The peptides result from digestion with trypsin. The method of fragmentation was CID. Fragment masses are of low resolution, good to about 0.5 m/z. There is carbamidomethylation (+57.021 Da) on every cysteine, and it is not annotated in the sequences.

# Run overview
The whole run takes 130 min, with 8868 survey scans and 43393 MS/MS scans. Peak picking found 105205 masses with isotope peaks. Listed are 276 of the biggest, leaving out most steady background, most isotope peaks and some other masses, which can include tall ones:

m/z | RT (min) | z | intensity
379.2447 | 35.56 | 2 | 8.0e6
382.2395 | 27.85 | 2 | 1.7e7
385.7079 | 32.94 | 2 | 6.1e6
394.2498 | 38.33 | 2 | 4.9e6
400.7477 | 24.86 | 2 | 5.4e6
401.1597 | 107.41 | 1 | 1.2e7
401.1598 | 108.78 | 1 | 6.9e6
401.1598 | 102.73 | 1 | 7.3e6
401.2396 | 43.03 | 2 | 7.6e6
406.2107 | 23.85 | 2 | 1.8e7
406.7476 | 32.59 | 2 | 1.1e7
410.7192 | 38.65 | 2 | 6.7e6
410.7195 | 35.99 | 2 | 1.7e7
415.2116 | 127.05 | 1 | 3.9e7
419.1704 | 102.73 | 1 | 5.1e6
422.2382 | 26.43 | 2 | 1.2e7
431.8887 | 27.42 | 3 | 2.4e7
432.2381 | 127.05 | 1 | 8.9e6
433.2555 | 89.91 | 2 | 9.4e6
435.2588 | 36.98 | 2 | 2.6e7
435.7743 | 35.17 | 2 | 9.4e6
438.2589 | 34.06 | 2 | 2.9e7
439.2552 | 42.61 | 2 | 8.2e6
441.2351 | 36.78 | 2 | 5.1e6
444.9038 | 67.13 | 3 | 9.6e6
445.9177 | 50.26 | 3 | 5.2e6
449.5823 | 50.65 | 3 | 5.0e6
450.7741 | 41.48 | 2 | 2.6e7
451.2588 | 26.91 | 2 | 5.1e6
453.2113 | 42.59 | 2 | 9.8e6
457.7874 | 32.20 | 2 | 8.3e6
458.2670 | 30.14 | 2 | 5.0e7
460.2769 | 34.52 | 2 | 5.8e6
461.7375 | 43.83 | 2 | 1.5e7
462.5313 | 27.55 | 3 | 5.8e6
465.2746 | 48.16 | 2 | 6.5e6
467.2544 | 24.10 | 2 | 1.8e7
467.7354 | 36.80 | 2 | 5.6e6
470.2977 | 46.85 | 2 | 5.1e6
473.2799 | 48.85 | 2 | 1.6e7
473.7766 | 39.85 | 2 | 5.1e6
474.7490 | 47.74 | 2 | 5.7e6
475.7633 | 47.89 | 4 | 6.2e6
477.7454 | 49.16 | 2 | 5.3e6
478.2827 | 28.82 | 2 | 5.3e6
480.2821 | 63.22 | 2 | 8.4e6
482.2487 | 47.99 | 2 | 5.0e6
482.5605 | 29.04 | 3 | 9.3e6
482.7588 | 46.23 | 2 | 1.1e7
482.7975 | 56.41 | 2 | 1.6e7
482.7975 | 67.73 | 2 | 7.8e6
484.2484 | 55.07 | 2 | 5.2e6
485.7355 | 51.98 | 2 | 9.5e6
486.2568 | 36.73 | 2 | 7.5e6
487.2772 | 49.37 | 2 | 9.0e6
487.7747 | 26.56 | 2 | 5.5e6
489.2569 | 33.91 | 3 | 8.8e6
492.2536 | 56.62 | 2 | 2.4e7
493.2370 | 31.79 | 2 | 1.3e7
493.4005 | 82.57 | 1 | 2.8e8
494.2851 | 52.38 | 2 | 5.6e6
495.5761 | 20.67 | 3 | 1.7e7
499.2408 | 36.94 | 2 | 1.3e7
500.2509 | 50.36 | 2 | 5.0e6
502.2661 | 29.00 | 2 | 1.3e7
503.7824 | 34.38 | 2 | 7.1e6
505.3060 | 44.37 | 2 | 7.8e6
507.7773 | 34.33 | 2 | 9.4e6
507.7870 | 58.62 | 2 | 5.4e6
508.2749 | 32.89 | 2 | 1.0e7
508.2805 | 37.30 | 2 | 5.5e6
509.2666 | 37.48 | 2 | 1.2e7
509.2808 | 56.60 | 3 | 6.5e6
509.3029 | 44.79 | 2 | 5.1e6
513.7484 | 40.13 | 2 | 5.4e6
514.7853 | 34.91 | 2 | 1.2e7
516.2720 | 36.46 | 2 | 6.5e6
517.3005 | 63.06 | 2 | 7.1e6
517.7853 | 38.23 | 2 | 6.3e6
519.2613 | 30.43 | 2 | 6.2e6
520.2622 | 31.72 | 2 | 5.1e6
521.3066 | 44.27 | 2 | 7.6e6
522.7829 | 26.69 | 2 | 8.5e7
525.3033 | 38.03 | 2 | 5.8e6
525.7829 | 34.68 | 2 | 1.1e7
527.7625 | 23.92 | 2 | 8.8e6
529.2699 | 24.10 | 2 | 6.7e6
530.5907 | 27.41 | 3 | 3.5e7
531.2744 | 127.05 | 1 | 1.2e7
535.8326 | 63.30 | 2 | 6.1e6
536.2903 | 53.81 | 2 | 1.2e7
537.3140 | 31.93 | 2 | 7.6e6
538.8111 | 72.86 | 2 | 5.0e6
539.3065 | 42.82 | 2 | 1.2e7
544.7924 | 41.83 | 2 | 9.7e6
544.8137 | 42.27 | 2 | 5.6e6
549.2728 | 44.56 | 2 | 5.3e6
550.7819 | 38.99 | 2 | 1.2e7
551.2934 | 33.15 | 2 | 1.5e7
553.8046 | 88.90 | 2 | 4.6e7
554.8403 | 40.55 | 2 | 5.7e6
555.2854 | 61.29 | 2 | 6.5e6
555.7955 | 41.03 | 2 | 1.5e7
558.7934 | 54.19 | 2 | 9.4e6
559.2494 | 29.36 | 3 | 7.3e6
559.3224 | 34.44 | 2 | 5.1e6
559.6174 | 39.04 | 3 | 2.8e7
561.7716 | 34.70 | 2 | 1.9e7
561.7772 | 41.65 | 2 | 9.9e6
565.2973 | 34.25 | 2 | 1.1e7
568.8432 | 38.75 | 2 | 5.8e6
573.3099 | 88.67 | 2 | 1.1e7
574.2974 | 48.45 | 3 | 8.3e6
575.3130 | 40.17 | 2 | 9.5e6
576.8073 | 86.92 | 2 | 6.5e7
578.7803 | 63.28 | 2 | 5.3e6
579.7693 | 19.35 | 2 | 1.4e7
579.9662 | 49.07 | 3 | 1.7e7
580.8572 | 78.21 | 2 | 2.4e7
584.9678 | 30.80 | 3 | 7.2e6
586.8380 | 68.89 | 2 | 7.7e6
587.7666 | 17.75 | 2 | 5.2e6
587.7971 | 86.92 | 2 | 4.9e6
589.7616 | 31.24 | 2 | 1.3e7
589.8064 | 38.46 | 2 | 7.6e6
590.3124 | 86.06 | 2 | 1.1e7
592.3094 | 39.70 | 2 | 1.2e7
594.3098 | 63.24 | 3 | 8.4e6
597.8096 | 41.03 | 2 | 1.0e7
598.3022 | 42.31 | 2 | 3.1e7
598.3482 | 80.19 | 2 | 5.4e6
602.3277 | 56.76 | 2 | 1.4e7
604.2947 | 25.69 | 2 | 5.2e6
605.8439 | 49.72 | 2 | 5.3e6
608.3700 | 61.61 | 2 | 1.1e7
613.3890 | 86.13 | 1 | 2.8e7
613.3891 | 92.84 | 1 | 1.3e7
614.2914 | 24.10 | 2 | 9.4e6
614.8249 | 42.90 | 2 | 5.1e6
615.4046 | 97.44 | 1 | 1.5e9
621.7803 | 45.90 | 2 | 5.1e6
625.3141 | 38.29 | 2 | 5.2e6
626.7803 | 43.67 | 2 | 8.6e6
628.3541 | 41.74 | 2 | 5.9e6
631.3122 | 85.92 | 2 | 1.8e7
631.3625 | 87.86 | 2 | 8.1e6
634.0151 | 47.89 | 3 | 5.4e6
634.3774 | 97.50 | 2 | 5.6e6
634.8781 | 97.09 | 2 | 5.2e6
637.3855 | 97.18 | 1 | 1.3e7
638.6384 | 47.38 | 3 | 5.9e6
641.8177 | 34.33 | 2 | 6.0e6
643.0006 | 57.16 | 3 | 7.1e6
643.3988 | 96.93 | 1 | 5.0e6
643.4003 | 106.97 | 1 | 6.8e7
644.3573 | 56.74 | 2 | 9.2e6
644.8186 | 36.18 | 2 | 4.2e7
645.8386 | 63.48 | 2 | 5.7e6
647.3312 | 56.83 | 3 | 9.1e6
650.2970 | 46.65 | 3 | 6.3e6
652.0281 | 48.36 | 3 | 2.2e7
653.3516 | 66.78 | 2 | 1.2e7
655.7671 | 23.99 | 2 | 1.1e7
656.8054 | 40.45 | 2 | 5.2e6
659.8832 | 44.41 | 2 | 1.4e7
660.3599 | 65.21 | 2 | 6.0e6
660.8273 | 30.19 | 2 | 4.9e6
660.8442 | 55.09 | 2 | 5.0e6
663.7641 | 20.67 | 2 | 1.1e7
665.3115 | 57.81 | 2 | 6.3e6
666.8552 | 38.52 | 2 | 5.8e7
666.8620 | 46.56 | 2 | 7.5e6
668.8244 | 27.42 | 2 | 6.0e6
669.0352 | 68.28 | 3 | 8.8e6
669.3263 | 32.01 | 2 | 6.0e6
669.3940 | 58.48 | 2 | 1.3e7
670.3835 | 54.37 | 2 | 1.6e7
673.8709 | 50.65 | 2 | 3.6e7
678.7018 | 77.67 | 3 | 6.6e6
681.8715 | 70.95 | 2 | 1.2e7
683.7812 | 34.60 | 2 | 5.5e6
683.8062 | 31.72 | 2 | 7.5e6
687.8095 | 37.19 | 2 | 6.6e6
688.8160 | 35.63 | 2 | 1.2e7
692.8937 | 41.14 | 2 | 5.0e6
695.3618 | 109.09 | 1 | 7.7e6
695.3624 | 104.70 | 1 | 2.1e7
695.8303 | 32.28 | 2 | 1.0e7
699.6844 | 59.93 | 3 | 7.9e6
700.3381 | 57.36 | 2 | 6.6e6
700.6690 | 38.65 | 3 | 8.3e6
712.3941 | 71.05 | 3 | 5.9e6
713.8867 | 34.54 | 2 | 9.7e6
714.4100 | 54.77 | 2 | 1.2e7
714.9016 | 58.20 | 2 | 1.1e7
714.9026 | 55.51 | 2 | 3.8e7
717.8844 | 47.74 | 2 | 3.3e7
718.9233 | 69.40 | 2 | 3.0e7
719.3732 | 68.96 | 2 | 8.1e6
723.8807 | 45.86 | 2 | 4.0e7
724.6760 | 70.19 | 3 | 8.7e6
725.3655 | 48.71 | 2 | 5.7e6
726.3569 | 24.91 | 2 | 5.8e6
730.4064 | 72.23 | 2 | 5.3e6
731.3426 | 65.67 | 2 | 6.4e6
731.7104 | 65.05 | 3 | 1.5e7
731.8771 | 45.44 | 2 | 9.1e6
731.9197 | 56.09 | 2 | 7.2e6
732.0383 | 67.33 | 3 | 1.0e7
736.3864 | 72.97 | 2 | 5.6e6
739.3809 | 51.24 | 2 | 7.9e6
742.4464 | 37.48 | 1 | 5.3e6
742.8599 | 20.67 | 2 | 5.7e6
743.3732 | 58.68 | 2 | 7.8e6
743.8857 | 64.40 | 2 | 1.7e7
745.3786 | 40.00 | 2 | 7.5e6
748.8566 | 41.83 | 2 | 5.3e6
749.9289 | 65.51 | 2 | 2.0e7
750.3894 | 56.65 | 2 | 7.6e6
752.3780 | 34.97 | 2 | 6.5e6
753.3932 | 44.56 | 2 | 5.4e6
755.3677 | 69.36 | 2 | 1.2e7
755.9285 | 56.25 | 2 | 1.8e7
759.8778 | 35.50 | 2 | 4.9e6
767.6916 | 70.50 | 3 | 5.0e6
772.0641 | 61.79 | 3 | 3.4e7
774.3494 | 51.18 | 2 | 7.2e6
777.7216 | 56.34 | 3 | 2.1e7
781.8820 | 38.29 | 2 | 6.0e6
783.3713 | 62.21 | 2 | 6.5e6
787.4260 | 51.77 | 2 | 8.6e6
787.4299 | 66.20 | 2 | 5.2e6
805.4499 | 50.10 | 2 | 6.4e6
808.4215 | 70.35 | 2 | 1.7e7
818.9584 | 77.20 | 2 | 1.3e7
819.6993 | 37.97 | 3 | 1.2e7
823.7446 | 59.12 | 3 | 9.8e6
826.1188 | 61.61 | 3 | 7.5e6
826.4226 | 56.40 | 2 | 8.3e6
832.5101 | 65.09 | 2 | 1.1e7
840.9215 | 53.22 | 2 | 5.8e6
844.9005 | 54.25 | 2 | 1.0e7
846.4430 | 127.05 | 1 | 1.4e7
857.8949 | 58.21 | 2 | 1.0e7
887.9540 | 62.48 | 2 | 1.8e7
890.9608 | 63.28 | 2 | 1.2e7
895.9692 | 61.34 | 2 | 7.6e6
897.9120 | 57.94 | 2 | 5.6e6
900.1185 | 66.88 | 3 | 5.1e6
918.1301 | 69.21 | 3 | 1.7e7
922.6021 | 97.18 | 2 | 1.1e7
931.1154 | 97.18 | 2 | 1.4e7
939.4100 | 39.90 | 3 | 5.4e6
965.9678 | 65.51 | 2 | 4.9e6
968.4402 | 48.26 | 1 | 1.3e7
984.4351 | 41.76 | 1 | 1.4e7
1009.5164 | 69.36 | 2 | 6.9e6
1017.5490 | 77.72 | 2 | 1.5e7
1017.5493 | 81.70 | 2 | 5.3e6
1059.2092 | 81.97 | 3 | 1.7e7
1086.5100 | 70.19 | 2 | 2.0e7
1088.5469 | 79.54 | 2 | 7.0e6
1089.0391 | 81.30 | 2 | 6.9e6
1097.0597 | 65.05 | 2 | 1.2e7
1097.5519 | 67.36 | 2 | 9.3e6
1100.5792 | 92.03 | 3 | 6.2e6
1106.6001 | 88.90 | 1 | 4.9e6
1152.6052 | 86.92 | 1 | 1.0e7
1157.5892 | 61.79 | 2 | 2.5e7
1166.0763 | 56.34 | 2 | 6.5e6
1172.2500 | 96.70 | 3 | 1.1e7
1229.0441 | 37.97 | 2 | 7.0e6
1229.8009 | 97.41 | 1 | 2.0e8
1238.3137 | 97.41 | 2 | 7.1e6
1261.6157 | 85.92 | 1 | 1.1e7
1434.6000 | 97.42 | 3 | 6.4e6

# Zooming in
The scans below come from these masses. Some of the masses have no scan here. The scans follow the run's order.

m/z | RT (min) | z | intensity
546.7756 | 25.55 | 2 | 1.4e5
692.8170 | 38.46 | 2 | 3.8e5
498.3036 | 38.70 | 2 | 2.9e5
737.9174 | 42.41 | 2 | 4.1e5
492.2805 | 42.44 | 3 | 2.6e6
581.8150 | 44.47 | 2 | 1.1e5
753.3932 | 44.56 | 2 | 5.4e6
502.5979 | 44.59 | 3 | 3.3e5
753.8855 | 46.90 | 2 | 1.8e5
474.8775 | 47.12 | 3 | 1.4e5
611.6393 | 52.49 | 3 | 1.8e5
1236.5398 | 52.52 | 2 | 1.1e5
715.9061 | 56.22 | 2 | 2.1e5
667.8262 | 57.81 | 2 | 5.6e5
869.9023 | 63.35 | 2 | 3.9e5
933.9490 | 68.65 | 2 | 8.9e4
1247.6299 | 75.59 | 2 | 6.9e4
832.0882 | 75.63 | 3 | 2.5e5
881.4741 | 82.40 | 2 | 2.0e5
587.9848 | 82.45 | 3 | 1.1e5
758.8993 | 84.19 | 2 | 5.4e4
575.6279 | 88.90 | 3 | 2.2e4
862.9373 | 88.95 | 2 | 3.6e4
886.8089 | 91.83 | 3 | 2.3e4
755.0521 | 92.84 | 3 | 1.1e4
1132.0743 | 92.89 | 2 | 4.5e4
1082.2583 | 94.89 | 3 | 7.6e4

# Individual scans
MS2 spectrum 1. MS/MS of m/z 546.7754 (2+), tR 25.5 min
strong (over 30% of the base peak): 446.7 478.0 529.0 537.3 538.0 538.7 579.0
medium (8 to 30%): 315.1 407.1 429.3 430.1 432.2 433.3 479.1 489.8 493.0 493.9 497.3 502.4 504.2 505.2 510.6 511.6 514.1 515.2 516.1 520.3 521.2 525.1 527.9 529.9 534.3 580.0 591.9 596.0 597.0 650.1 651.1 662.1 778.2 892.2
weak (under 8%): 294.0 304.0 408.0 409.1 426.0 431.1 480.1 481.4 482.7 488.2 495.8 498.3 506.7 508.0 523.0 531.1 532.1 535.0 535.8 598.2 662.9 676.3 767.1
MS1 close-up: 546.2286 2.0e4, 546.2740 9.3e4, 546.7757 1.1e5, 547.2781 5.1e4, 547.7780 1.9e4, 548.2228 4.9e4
Top hit: LSNQAFQER
Confidence in the match: near certain
Alternative assignments: none found
Peak assignments: 537.3: precursor-H2O++ | 538.7: precursor-NH3++ | 446.7: y7++ | 579.0: y4 | 650.1: y5 | 514.1: b5 | 432.2: y3 | 778.2: y6 | 892.2: y7 | 580.0: y4 M+1 | 651.1: y5 M+1 | 315.1: b3 | 426.0: b4-NH3 | 304.0: y2

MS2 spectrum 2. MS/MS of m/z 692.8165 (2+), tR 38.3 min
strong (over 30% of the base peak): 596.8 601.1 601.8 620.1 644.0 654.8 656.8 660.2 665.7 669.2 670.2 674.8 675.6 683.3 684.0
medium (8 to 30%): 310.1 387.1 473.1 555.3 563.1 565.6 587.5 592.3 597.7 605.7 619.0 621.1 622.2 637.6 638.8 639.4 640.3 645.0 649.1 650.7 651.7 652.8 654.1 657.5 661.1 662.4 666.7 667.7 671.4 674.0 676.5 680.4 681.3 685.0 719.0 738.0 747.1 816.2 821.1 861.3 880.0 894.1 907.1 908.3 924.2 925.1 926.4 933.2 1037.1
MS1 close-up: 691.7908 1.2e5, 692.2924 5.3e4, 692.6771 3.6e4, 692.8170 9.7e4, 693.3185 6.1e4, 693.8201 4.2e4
Top hit: SSSSESTVFYYK
Confidence in the match: near certain
Alternative assignments: none found
Peak assignments: 684.0: precursor-H2O++ | 620.1: y4 | 473.1: y3 | 907.1: y7 | 621.1: y4 M+1 | 605.7: y10++ | 310.1: y2 | 747.1: b8-H2O | 719.0: y5

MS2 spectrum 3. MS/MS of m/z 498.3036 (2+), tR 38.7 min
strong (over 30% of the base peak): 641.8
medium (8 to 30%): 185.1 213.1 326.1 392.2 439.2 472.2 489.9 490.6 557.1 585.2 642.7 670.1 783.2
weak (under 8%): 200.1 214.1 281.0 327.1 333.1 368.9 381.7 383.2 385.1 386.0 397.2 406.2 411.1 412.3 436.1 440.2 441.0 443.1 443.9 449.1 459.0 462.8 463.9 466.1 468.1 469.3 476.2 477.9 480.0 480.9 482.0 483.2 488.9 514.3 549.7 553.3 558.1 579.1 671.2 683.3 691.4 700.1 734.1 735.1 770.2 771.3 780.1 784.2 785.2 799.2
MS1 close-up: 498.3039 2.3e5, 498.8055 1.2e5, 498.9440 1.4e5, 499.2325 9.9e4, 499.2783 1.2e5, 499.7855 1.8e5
Top hit: VLILGGGPNR
Confidence in the match: likely
Alternative assignments: none found
Peak assignments: 557.1: y6 | 213.1: b2 | 670.1: y7 | 326.1: b3 | 439.2: b4 | 185.1: a2 | 392.2: y8++ | 783.2: y8 | 558.1: y6 M+1 | 671.2: y7 M+1 | 784.2: y8 M+1 | 440.2: b4 M+1 | 443.1: y4 | 411.1: a4 | 553.3: b6 | 386.0: y3

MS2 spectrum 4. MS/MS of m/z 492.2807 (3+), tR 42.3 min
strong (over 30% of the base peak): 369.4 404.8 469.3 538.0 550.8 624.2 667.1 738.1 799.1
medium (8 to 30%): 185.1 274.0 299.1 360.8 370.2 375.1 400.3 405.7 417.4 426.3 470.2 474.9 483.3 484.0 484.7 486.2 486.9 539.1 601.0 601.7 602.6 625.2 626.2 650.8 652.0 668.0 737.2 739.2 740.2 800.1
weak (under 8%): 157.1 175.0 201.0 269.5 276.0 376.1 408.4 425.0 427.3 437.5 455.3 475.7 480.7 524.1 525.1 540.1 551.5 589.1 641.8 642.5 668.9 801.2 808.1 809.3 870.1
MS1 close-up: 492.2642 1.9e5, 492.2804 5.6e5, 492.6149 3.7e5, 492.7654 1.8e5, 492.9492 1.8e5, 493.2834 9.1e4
Top hit: KVAPEVIAEYTVR
Confidence in the match: near certain
Alternative assignments: none found
Peak assignments: 469.3: b9++ | 369.4: y6++ or b7++ | 404.8: b8++ | 738.1: y6 | 538.0: y4 | 667.1: y5 | 624.2: b6 or y11++ | 550.8: b10++ | 426.3: y7++ | 486.2: precursor-H2O+++ | 601.7: b11++ | 375.1: y3 | 739.2: y6 M+1 | 668.0: y5 M+1 | 737.2: b7 | 274.0: y2 | 650.8: b12++ | 299.1: b3 | 525.1: b5 | 175.0: y1 | 376.1: y3 M+1 | 269.5: y4++

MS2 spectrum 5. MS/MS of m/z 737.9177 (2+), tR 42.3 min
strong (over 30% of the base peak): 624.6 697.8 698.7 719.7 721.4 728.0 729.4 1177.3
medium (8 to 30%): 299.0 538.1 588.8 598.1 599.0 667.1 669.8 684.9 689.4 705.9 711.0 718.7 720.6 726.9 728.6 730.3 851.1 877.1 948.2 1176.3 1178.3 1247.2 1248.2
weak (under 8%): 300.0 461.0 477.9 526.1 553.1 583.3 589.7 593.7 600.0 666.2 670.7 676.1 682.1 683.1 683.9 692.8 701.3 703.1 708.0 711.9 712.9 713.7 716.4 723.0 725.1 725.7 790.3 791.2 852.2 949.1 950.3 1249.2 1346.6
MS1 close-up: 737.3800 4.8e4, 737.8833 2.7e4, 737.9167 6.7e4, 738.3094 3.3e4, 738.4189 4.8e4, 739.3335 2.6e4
Same neutral mass as scan 4, at another charge and at about the same time. Recurring here: scan 4's b3, y4 and y5.
Top hit: KVAPEVIAEYTVR
Confidence in the match: near certain
Alternative assignments: none found
Peak assignments: 624.6: y11++ | 1176.3: y10 | 1247.2: y11 | 728.6: precursor-H2O++ | 851.1: y7 | 588.8: y10++ | 299.0: b3 | 1248.2: y11 M+1 | 667.1: y5 | 538.1: y4 | 950.3: y8 | 790.3: b8-H2O | 852.2: y7 M+1 | 1346.6: y12

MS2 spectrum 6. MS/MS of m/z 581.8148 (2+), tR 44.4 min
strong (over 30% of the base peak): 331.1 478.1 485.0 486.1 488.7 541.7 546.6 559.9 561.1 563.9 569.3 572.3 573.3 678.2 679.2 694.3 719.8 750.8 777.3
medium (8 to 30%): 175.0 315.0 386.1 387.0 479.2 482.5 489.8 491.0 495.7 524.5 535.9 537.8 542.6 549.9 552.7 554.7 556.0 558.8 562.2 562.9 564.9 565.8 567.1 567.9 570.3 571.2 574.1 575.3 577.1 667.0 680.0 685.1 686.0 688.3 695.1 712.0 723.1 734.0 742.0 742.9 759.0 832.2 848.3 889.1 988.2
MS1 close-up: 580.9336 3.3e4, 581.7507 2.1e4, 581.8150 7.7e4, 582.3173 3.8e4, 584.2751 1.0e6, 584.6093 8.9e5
Top hit: EAAAAALSGFVR
Confidence in the match: likely
Alternative assignments: HNPAAAAAAGRR, long shot
The fragments do not clearly separate these candidates.
Peak assignments (best match): 485.0: b6 | 678.2: y6 | 478.1: y4 | 679.2: y6 M+1 | 486.1: b6 M+1 | 685.1: b8 | 479.2: y4 M+1 | 315.0: a4 | 175.0: y1 | 386.1: a5 | 988.2: b11 | 686.0: b8 M+1

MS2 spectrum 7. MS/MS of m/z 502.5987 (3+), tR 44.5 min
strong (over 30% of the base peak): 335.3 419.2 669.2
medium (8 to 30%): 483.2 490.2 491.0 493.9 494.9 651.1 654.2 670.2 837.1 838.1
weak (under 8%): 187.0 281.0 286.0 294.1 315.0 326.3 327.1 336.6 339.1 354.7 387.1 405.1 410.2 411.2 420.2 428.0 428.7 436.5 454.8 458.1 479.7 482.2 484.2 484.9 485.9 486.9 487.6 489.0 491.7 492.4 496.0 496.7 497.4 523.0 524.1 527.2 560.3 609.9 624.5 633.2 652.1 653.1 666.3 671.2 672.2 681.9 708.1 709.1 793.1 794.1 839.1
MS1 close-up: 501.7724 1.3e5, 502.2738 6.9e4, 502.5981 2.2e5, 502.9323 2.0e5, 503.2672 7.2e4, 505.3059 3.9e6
Top hit: YM[Oxidation]VIQGEPNAVIR
Confidence in the match: near certain
Alternative assignments: none found
Peak assignments: 335.3: y6++ | 419.2: b7++ | 669.2: y6 | 837.1: b7 | 651.1: b5 | 483.2: y9-H2O++ | 523.0: b4 | 652.1: b5 M+1 | 387.1: y3 | 458.1: y4 | 708.1: b6

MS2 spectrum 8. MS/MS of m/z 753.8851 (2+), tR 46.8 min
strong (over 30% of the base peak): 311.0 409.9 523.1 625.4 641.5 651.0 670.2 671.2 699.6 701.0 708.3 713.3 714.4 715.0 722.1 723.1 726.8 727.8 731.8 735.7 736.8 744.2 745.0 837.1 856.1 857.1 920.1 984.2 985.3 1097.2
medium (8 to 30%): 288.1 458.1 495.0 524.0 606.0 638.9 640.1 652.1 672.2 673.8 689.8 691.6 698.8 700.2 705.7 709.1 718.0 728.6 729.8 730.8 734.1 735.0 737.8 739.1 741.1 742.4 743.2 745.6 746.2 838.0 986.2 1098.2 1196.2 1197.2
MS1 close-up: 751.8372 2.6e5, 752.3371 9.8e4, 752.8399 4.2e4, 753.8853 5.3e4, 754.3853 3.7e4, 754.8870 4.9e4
Compared with scan 7, this peptide measures about 0.98 Da heavier. Recurring here: that scan's b4, b5, b7 and y4.
Top hit: YM[Oxidation]VIQGEPN[Deamidated]AVIR
Confidence in the match: very likely
Alternative assignments: none found
Peak assignments: 670.2: y6 | 856.1: y8 | 984.2: y9 | 409.9: b3 | 837.1: b7 | 985.3: y9 M+1 | 651.0: b5 | 523.1: b4 | 671.2: y6 M+1 | 1097.2: y10 | 311.0: b2 | 1098.2: y10 M+1 | 838.0: b7 M+1 | 495.0: a4 | 288.1: y2 | 458.1: y4

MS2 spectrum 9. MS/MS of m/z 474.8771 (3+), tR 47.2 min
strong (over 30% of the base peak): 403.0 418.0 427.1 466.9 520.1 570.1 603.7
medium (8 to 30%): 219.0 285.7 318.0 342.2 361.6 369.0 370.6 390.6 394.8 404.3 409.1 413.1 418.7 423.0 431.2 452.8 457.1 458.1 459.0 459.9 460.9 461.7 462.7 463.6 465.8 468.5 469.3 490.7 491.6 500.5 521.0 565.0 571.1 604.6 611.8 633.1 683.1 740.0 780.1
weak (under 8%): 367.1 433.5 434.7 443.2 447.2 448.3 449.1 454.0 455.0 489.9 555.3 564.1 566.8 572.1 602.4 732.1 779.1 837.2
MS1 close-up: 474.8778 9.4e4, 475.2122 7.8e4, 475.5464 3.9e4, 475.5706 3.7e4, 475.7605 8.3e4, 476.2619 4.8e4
Top hit: none found

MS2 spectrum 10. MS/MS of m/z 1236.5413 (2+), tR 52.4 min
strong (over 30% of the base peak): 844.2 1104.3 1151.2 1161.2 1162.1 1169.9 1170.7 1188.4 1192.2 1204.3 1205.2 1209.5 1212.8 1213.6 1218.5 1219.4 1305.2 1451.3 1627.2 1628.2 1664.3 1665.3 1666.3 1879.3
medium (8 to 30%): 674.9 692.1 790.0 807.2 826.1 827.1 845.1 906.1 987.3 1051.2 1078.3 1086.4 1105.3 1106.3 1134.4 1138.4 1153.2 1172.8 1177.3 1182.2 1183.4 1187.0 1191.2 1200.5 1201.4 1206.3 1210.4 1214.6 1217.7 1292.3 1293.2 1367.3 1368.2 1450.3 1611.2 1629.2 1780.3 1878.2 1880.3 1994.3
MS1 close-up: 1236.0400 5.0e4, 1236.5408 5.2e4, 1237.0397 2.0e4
Top hit: unidentified

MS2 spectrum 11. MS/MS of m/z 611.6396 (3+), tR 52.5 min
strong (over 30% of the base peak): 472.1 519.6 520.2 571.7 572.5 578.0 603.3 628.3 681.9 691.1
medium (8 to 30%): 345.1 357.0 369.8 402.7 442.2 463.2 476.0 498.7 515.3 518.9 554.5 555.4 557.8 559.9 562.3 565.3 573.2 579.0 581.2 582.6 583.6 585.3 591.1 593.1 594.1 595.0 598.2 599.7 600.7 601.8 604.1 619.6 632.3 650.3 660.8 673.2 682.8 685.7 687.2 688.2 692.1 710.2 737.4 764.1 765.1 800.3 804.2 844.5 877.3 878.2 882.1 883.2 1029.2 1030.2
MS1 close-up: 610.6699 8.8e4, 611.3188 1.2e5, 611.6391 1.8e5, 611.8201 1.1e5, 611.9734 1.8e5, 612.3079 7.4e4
Top hit: SSLNHDDIFILDTQSK
Confidence in the match: very likely
Alternative assignments: none found
Peak assignments: 571.7: b10++ | 628.3: b11++ | 691.1: y6 | 578.0: y5 | 515.3: b9++ | 692.1: y6 M+1 | 1029.2: b9 | 476.0: y8++ | 804.2: y7 | 800.3: b14++ | 882.1: b8 | 685.7: b12++ | 1030.2: b9 M+1 | 463.2: y4

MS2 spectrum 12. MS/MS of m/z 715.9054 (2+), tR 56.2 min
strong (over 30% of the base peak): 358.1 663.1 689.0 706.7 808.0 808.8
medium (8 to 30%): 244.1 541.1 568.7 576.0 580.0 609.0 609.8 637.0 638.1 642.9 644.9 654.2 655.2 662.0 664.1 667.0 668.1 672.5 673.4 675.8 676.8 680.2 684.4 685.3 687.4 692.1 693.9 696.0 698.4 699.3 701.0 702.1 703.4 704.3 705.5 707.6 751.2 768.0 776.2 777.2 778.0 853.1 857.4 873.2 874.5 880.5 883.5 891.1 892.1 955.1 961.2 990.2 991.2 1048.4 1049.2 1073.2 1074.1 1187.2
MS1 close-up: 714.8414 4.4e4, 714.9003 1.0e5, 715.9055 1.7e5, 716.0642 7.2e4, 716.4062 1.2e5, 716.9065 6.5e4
Top hit: VLAVSNAISFANPK
Confidence in the match: near certain
Alternative assignments: none found
Peak assignments: 706.7: precursor-H2O++ | 358.1: y3 | 663.1: y6 | 768.0: b8 | 1048.4: y10 | 776.2: y7 | 1187.2: b12 | 1049.2: y10 M+1 | 244.1: y2 | 576.0: y5 | 961.2: y9 | 777.2: y7 M+1 | 751.2: b8-NH3

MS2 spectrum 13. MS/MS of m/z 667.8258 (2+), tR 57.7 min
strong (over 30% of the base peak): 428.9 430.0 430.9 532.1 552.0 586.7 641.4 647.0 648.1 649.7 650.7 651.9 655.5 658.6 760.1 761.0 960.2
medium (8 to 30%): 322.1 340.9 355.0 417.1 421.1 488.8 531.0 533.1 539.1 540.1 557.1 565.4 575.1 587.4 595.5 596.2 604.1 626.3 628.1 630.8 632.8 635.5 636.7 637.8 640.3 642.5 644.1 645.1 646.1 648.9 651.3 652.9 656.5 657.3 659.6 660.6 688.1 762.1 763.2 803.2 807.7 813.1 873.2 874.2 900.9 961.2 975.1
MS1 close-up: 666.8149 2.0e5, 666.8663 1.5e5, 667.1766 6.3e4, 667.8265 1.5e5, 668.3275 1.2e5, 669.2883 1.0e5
Top hit: GSTESILDDLER
Confidence in the match: near certain
Alternative assignments: none found
Peak assignments: 760.1: y6 | 647.0: y5 | 658.6: precursor-H2O++ | 761.0: y6 M+1 | 532.1: y4 | 648.1: y5 M+1 | 960.2: y8 | 575.1: b6 | 557.1: b6-H2O | 961.2: y8 M+1 | 688.1: b7 | 873.2: y7 | 803.2: b8 | 417.1: y3

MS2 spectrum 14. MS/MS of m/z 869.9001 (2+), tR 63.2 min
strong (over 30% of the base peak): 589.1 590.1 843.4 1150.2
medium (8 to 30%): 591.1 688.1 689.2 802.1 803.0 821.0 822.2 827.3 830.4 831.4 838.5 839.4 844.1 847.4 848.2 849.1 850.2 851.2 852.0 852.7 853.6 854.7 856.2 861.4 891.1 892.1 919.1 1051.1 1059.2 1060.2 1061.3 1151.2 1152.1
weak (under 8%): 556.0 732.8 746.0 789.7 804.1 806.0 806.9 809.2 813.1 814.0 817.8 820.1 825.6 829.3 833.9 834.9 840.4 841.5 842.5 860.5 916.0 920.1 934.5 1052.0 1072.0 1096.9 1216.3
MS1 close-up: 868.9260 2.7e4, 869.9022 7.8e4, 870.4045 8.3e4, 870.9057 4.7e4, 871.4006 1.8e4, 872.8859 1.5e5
Top hit: [Acetyl]-AELAETYACVPSTER
Confidence in the match: very likely
Alternative assignments: none found
Peak assignments: 589.1: y5 | 590.1: y5 M+1 | 1150.2: b10 | 1151.2: b10 M+1 | 848.2: y7 | 891.1: b8 | 919.1: y8 | 802.1: b7-H2O | 688.1: y6 | 1051.1: b9 | 849.1: y7 M+1 | 803.0: b7-H2O M+1 | 1052.0: b9 M+1 | 556.0: b5 | 813.1: y14++ | 820.1: b7 | 920.1: y8 M+1

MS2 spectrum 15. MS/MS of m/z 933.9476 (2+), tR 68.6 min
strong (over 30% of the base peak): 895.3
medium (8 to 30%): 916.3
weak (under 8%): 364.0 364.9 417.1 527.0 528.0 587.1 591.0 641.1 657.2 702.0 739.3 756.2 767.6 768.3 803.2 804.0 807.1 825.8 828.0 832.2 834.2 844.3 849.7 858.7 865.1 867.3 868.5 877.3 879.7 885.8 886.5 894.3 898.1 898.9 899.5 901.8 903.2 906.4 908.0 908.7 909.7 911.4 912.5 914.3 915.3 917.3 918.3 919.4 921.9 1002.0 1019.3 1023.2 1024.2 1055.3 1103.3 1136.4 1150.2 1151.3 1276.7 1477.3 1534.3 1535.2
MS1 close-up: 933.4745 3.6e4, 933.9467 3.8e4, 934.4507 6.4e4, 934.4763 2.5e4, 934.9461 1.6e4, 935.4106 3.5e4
Top hit: NFAGPEDLSAYDGLELR
Confidence in the match: very likely
Alternative assignments: none found
Peak assignments: 903.2: a9 | 767.6: y14++ | 803.2: y15++ | 1023.2: y9 | 865.1: y7 | 739.3: y13++ | 587.1: y5 | 702.0: y6

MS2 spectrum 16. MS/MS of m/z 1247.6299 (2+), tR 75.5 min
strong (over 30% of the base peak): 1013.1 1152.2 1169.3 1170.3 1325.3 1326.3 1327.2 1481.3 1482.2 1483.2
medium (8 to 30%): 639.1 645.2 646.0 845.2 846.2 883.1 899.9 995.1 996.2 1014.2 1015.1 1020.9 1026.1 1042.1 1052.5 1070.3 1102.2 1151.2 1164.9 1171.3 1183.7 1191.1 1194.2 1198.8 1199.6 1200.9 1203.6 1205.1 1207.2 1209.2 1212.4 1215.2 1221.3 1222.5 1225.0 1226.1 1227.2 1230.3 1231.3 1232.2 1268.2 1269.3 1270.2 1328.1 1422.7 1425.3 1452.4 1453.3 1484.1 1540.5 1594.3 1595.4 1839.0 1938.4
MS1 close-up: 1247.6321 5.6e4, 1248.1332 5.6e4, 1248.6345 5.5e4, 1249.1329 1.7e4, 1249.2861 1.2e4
Top hit: SINIEVEDIGVGPYYSIGEQVGR
Confidence in the match: very likely
Alternative assignments: none found
Peak assignments: 1325.3: y12 | 1326.3: y12 M+1 | 1481.3: y14 | 1482.2: y14 M+1 | 1169.3: b11 | 1152.2: b11-NH3 | 1170.3: b11 M+1 | 1013.1: b9 | 1151.2: b11-H2O | 845.2: y8 | 1014.2: b9 M+1 | 645.2: y6 | 995.1: b9-H2O | 1268.2: y11 | 1209.2: b12-NH3 | 1269.3: y11 M+1 | 883.1: b8-NH3 | 846.2: y8 M+1 | 1042.1: a10 | 1070.3: b10 | 639.1: b6-NH3

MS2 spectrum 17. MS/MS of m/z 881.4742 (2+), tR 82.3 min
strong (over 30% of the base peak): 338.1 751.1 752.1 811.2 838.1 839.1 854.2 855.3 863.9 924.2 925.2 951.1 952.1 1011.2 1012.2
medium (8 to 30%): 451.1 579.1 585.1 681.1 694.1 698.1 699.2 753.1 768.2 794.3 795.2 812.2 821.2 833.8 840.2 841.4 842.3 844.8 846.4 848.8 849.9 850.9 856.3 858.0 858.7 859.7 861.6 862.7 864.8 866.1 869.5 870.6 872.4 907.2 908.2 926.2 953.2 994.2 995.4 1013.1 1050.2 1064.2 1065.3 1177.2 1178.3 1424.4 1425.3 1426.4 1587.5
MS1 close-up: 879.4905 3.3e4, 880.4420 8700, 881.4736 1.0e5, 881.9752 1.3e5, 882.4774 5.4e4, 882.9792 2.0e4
Top hit: DIENILILSGDQLYR
Confidence in the match: near certain
Alternative assignments: none found
Peak assignments: 751.1: y6 | 838.1: y7 | 1011.2: b9 | 924.2: b8 | 951.1: y8 | 752.1: y6 M+1 | 1012.2: b9 M+1 | 811.2: b7 | 952.1: y8 M+1 | 338.1: y2 | 925.2: b8 M+1 | 872.4: precursor-H2O++ | 1177.2: y10 | 1064.2: y9 | 1178.3: y10 M+1 | 585.1: b5 | 694.1: y5 | 1424.4: b13 | 907.2: b8-NH3 | 698.1: b6 | 1425.3: b13 M+1 | 1065.3: y9 M+1 | 994.2: b9-NH3 | 1587.5: b14 | 451.1: y3 | 579.1: y4 | 681.1: b6-NH3 | 1050.2: b10-H2O | 908.2: b8-NH3 M+1

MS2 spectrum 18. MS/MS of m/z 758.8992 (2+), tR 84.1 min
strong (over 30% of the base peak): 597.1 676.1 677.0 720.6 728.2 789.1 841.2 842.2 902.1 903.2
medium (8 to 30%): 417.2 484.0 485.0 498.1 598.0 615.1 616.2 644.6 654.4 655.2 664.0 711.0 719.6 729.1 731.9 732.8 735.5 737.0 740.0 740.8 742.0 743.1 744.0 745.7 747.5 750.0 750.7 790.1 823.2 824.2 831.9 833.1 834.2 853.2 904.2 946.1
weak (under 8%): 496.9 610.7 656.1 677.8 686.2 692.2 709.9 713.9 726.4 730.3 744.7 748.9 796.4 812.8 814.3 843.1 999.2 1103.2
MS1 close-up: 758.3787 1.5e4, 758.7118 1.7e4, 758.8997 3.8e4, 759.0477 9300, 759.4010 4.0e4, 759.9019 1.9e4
Top hit: DLWSIILPSDTEK
Confidence in the match: very likely
Alternative assignments: none found
Peak assignments: 676.1: y6 | 728.2: b6 | 902.1: y8 | 789.1: y7 | 841.2: b7 | 677.0: y6 M+1 | 597.1: b5-H2O | 729.1: b6 M+1 | 790.1: y7 M+1 | 615.1: b5 | 644.6: y11++ | 823.2: b7-H2O | 484.0: b4-H2O | 692.2: y12-H2O++

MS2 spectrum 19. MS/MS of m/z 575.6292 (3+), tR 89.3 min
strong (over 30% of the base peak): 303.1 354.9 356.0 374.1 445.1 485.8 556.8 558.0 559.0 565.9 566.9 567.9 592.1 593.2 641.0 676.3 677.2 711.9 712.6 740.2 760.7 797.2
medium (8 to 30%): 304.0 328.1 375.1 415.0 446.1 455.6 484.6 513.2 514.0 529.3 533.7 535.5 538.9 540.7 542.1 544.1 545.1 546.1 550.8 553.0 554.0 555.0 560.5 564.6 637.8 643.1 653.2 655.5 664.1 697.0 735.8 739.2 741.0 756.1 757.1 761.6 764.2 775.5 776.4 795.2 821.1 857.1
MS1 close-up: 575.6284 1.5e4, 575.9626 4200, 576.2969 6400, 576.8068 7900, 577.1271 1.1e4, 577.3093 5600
Top hit: GM[Oxidation]PLEVITEFFAAGAR
Confidence in the match: near certain
Alternative assignments: none found
Peak assignments: 711.9: b13++ | 303.1: y3 | 676.3: b12++ | 641.0: b11++ | 445.1: y5 | 592.1: y6 | 760.7: y14++ | 374.1: y4 | 740.2: b14++ | 739.2: y7 | 544.1: b5 | 446.1: y5 M+1 | 415.0: b4 | 643.1: b6

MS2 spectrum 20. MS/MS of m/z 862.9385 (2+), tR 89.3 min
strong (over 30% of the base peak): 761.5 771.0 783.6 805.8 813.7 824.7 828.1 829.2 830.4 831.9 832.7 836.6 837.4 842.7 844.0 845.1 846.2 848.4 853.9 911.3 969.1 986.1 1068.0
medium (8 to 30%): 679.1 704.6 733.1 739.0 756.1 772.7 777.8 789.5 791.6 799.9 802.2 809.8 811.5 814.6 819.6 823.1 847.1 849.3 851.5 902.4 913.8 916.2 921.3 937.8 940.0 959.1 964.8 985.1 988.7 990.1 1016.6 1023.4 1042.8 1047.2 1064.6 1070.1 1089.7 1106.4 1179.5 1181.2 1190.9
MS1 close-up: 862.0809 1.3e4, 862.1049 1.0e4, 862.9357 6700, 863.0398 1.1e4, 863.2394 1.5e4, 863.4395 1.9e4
Top hit: GM[Oxidation]PLEVITEFFAAGAR
Confidence in the match: toss-up
Alternative assignments: none found
Peak assignments: 853.9: precursor-H2O++ | 986.1: b9 | 969.1: y9 | 1181.2: y11 | 739.0: y7 | 756.1: b7

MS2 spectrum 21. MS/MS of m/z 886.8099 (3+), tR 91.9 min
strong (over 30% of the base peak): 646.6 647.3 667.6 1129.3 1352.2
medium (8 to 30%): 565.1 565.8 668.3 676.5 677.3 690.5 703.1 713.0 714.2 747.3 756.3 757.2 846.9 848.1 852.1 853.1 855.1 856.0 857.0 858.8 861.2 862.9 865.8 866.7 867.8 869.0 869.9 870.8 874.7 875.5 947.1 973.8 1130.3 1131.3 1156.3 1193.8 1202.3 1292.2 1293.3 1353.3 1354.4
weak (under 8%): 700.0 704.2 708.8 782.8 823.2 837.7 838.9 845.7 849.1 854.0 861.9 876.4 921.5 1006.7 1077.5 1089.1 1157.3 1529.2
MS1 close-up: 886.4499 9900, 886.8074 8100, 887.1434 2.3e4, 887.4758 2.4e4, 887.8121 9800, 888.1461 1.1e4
Top hit: LEELDLSSNQLSSLPDTIGSLVSLK
Confidence in the match: very likely
Alternative assignments: none found
Peak assignments: 646.6: y6 | 1129.3: b10 or y11 | 756.3: b14-H2O++ or y15-H2O++ | 973.8: y19++ | 1156.3: b22++ | 565.1: y11++ or b10++ | 703.1: y7 | 1006.7: b19++

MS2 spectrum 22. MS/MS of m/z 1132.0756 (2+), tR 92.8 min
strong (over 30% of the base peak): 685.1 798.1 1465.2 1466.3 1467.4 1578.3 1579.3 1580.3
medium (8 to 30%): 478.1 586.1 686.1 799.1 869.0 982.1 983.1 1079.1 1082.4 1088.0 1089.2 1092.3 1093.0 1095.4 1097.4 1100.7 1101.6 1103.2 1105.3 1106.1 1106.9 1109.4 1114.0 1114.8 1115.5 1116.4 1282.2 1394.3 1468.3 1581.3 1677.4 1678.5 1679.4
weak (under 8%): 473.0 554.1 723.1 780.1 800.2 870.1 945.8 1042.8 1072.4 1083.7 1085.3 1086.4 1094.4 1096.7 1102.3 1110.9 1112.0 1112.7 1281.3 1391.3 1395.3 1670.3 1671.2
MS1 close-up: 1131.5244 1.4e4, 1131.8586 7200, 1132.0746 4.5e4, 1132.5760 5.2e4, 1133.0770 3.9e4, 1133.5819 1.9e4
Top hit: DEDLLVLPTDAVLFEDPSFK
Confidence in the match: very likely
Alternative assignments: none found
Peak assignments: 1465.2: y13 | 798.1: b7 | 1578.3: y14 | 685.1: b6 | 799.1: b7 M+1 | 686.1: b6 M+1 | 982.1: y8 | 1677.4: y15 | 586.1: b5 | 983.1: y8 M+1 | 478.1: y4 | 1394.3: b13 | 869.0: y7 | 1678.5: y15 M+1 | 780.1: b7-H2O | 1395.3: b13 M+1 | 1281.3: b12 | 473.0: b4

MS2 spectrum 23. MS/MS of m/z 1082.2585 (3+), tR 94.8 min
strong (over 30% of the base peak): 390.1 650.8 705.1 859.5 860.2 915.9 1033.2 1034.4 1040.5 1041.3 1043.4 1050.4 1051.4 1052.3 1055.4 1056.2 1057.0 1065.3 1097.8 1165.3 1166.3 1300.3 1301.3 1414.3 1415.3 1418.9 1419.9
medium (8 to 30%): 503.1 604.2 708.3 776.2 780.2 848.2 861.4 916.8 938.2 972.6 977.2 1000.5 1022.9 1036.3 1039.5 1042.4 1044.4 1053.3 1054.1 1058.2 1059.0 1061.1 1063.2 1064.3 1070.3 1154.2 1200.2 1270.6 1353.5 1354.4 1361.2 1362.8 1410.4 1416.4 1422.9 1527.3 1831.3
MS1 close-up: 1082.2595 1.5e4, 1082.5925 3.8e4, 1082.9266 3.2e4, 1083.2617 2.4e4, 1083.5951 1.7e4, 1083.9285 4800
Top hit: ISLSPAQQLLNPVEQVLNPVQEAATTISQR
Confidence in the match: very likely
Alternative assignments: none found
Peak assignments: 859.5: b16++ | 1414.3: y13 | 1051.4: b10 | 1040.5: y19++ | 1415.3: y13 M+1 | 1301.3: y12 M+1 | 1300.3: y12 | 390.1: y3 | 1418.9: b27-H2O++ | 915.9: b17++ | 1165.3: b11 | 705.1: y6 | 1097.8: y20++ | 1166.3: b11 M+1 | 650.8: y12++ | 604.2: y5 | 1154.2: y21++ | 1270.6: b24++ | 972.6: b18++ | 503.1: y4 | 776.2: y7 | 1422.9: y26++ | 938.2: b9

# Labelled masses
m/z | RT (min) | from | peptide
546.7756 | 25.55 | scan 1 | LSNQAFQER
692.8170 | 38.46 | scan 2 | SSSSESTVFYYK
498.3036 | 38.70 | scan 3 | VLILGGGPNR (uncertain)
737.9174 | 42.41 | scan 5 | KVAPEVIAEYTVR
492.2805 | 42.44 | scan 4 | KVAPEVIAEYTVR
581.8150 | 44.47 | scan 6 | EAAAAALSGFVR (uncertain)
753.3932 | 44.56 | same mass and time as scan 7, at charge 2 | YM[Oxidation]VIQGEPNAVIR
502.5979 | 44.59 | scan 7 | YM[Oxidation]VIQGEPNAVIR
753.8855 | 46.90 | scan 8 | YM[Oxidation]VIQGEPN[Deamidated]AVIR
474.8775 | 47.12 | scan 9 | unknown
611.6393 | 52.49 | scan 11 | SSLNHDDIFILDTQSK
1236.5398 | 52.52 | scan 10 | unknown
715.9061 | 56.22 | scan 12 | VLAVSNAISFANPK
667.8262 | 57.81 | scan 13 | GSTESILDDLER
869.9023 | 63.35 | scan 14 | [Acetyl]-AELAETYACVPSTER
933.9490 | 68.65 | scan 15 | NFAGPEDLSAYDGLELR
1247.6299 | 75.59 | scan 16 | SINIEVEDIGVGPYYSIGEQVGR
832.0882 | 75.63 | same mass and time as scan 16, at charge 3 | SINIEVEDIGVGPYYSIGEQVGR
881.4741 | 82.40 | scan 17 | DIENILILSGDQLYR
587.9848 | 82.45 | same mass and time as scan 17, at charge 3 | DIENILILSGDQLYR
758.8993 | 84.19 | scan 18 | DLWSIILPSDTEK
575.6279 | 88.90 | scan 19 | GM[Oxidation]PLEVITEFFAAGAR
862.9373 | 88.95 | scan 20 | GM[Oxidation]PLEVITEFFAAGAR (only a guess)
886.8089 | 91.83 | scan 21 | LEELDLSSNQLSSLPDTIGSLVSLK
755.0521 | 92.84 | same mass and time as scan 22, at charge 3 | DEDLLVLPTDAVLFEDPSFK
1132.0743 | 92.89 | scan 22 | DEDLLVLPTDAVLFEDPSFK
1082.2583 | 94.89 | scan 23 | ISLSPAQQLLNPVEQVLNPVQEAATTISQR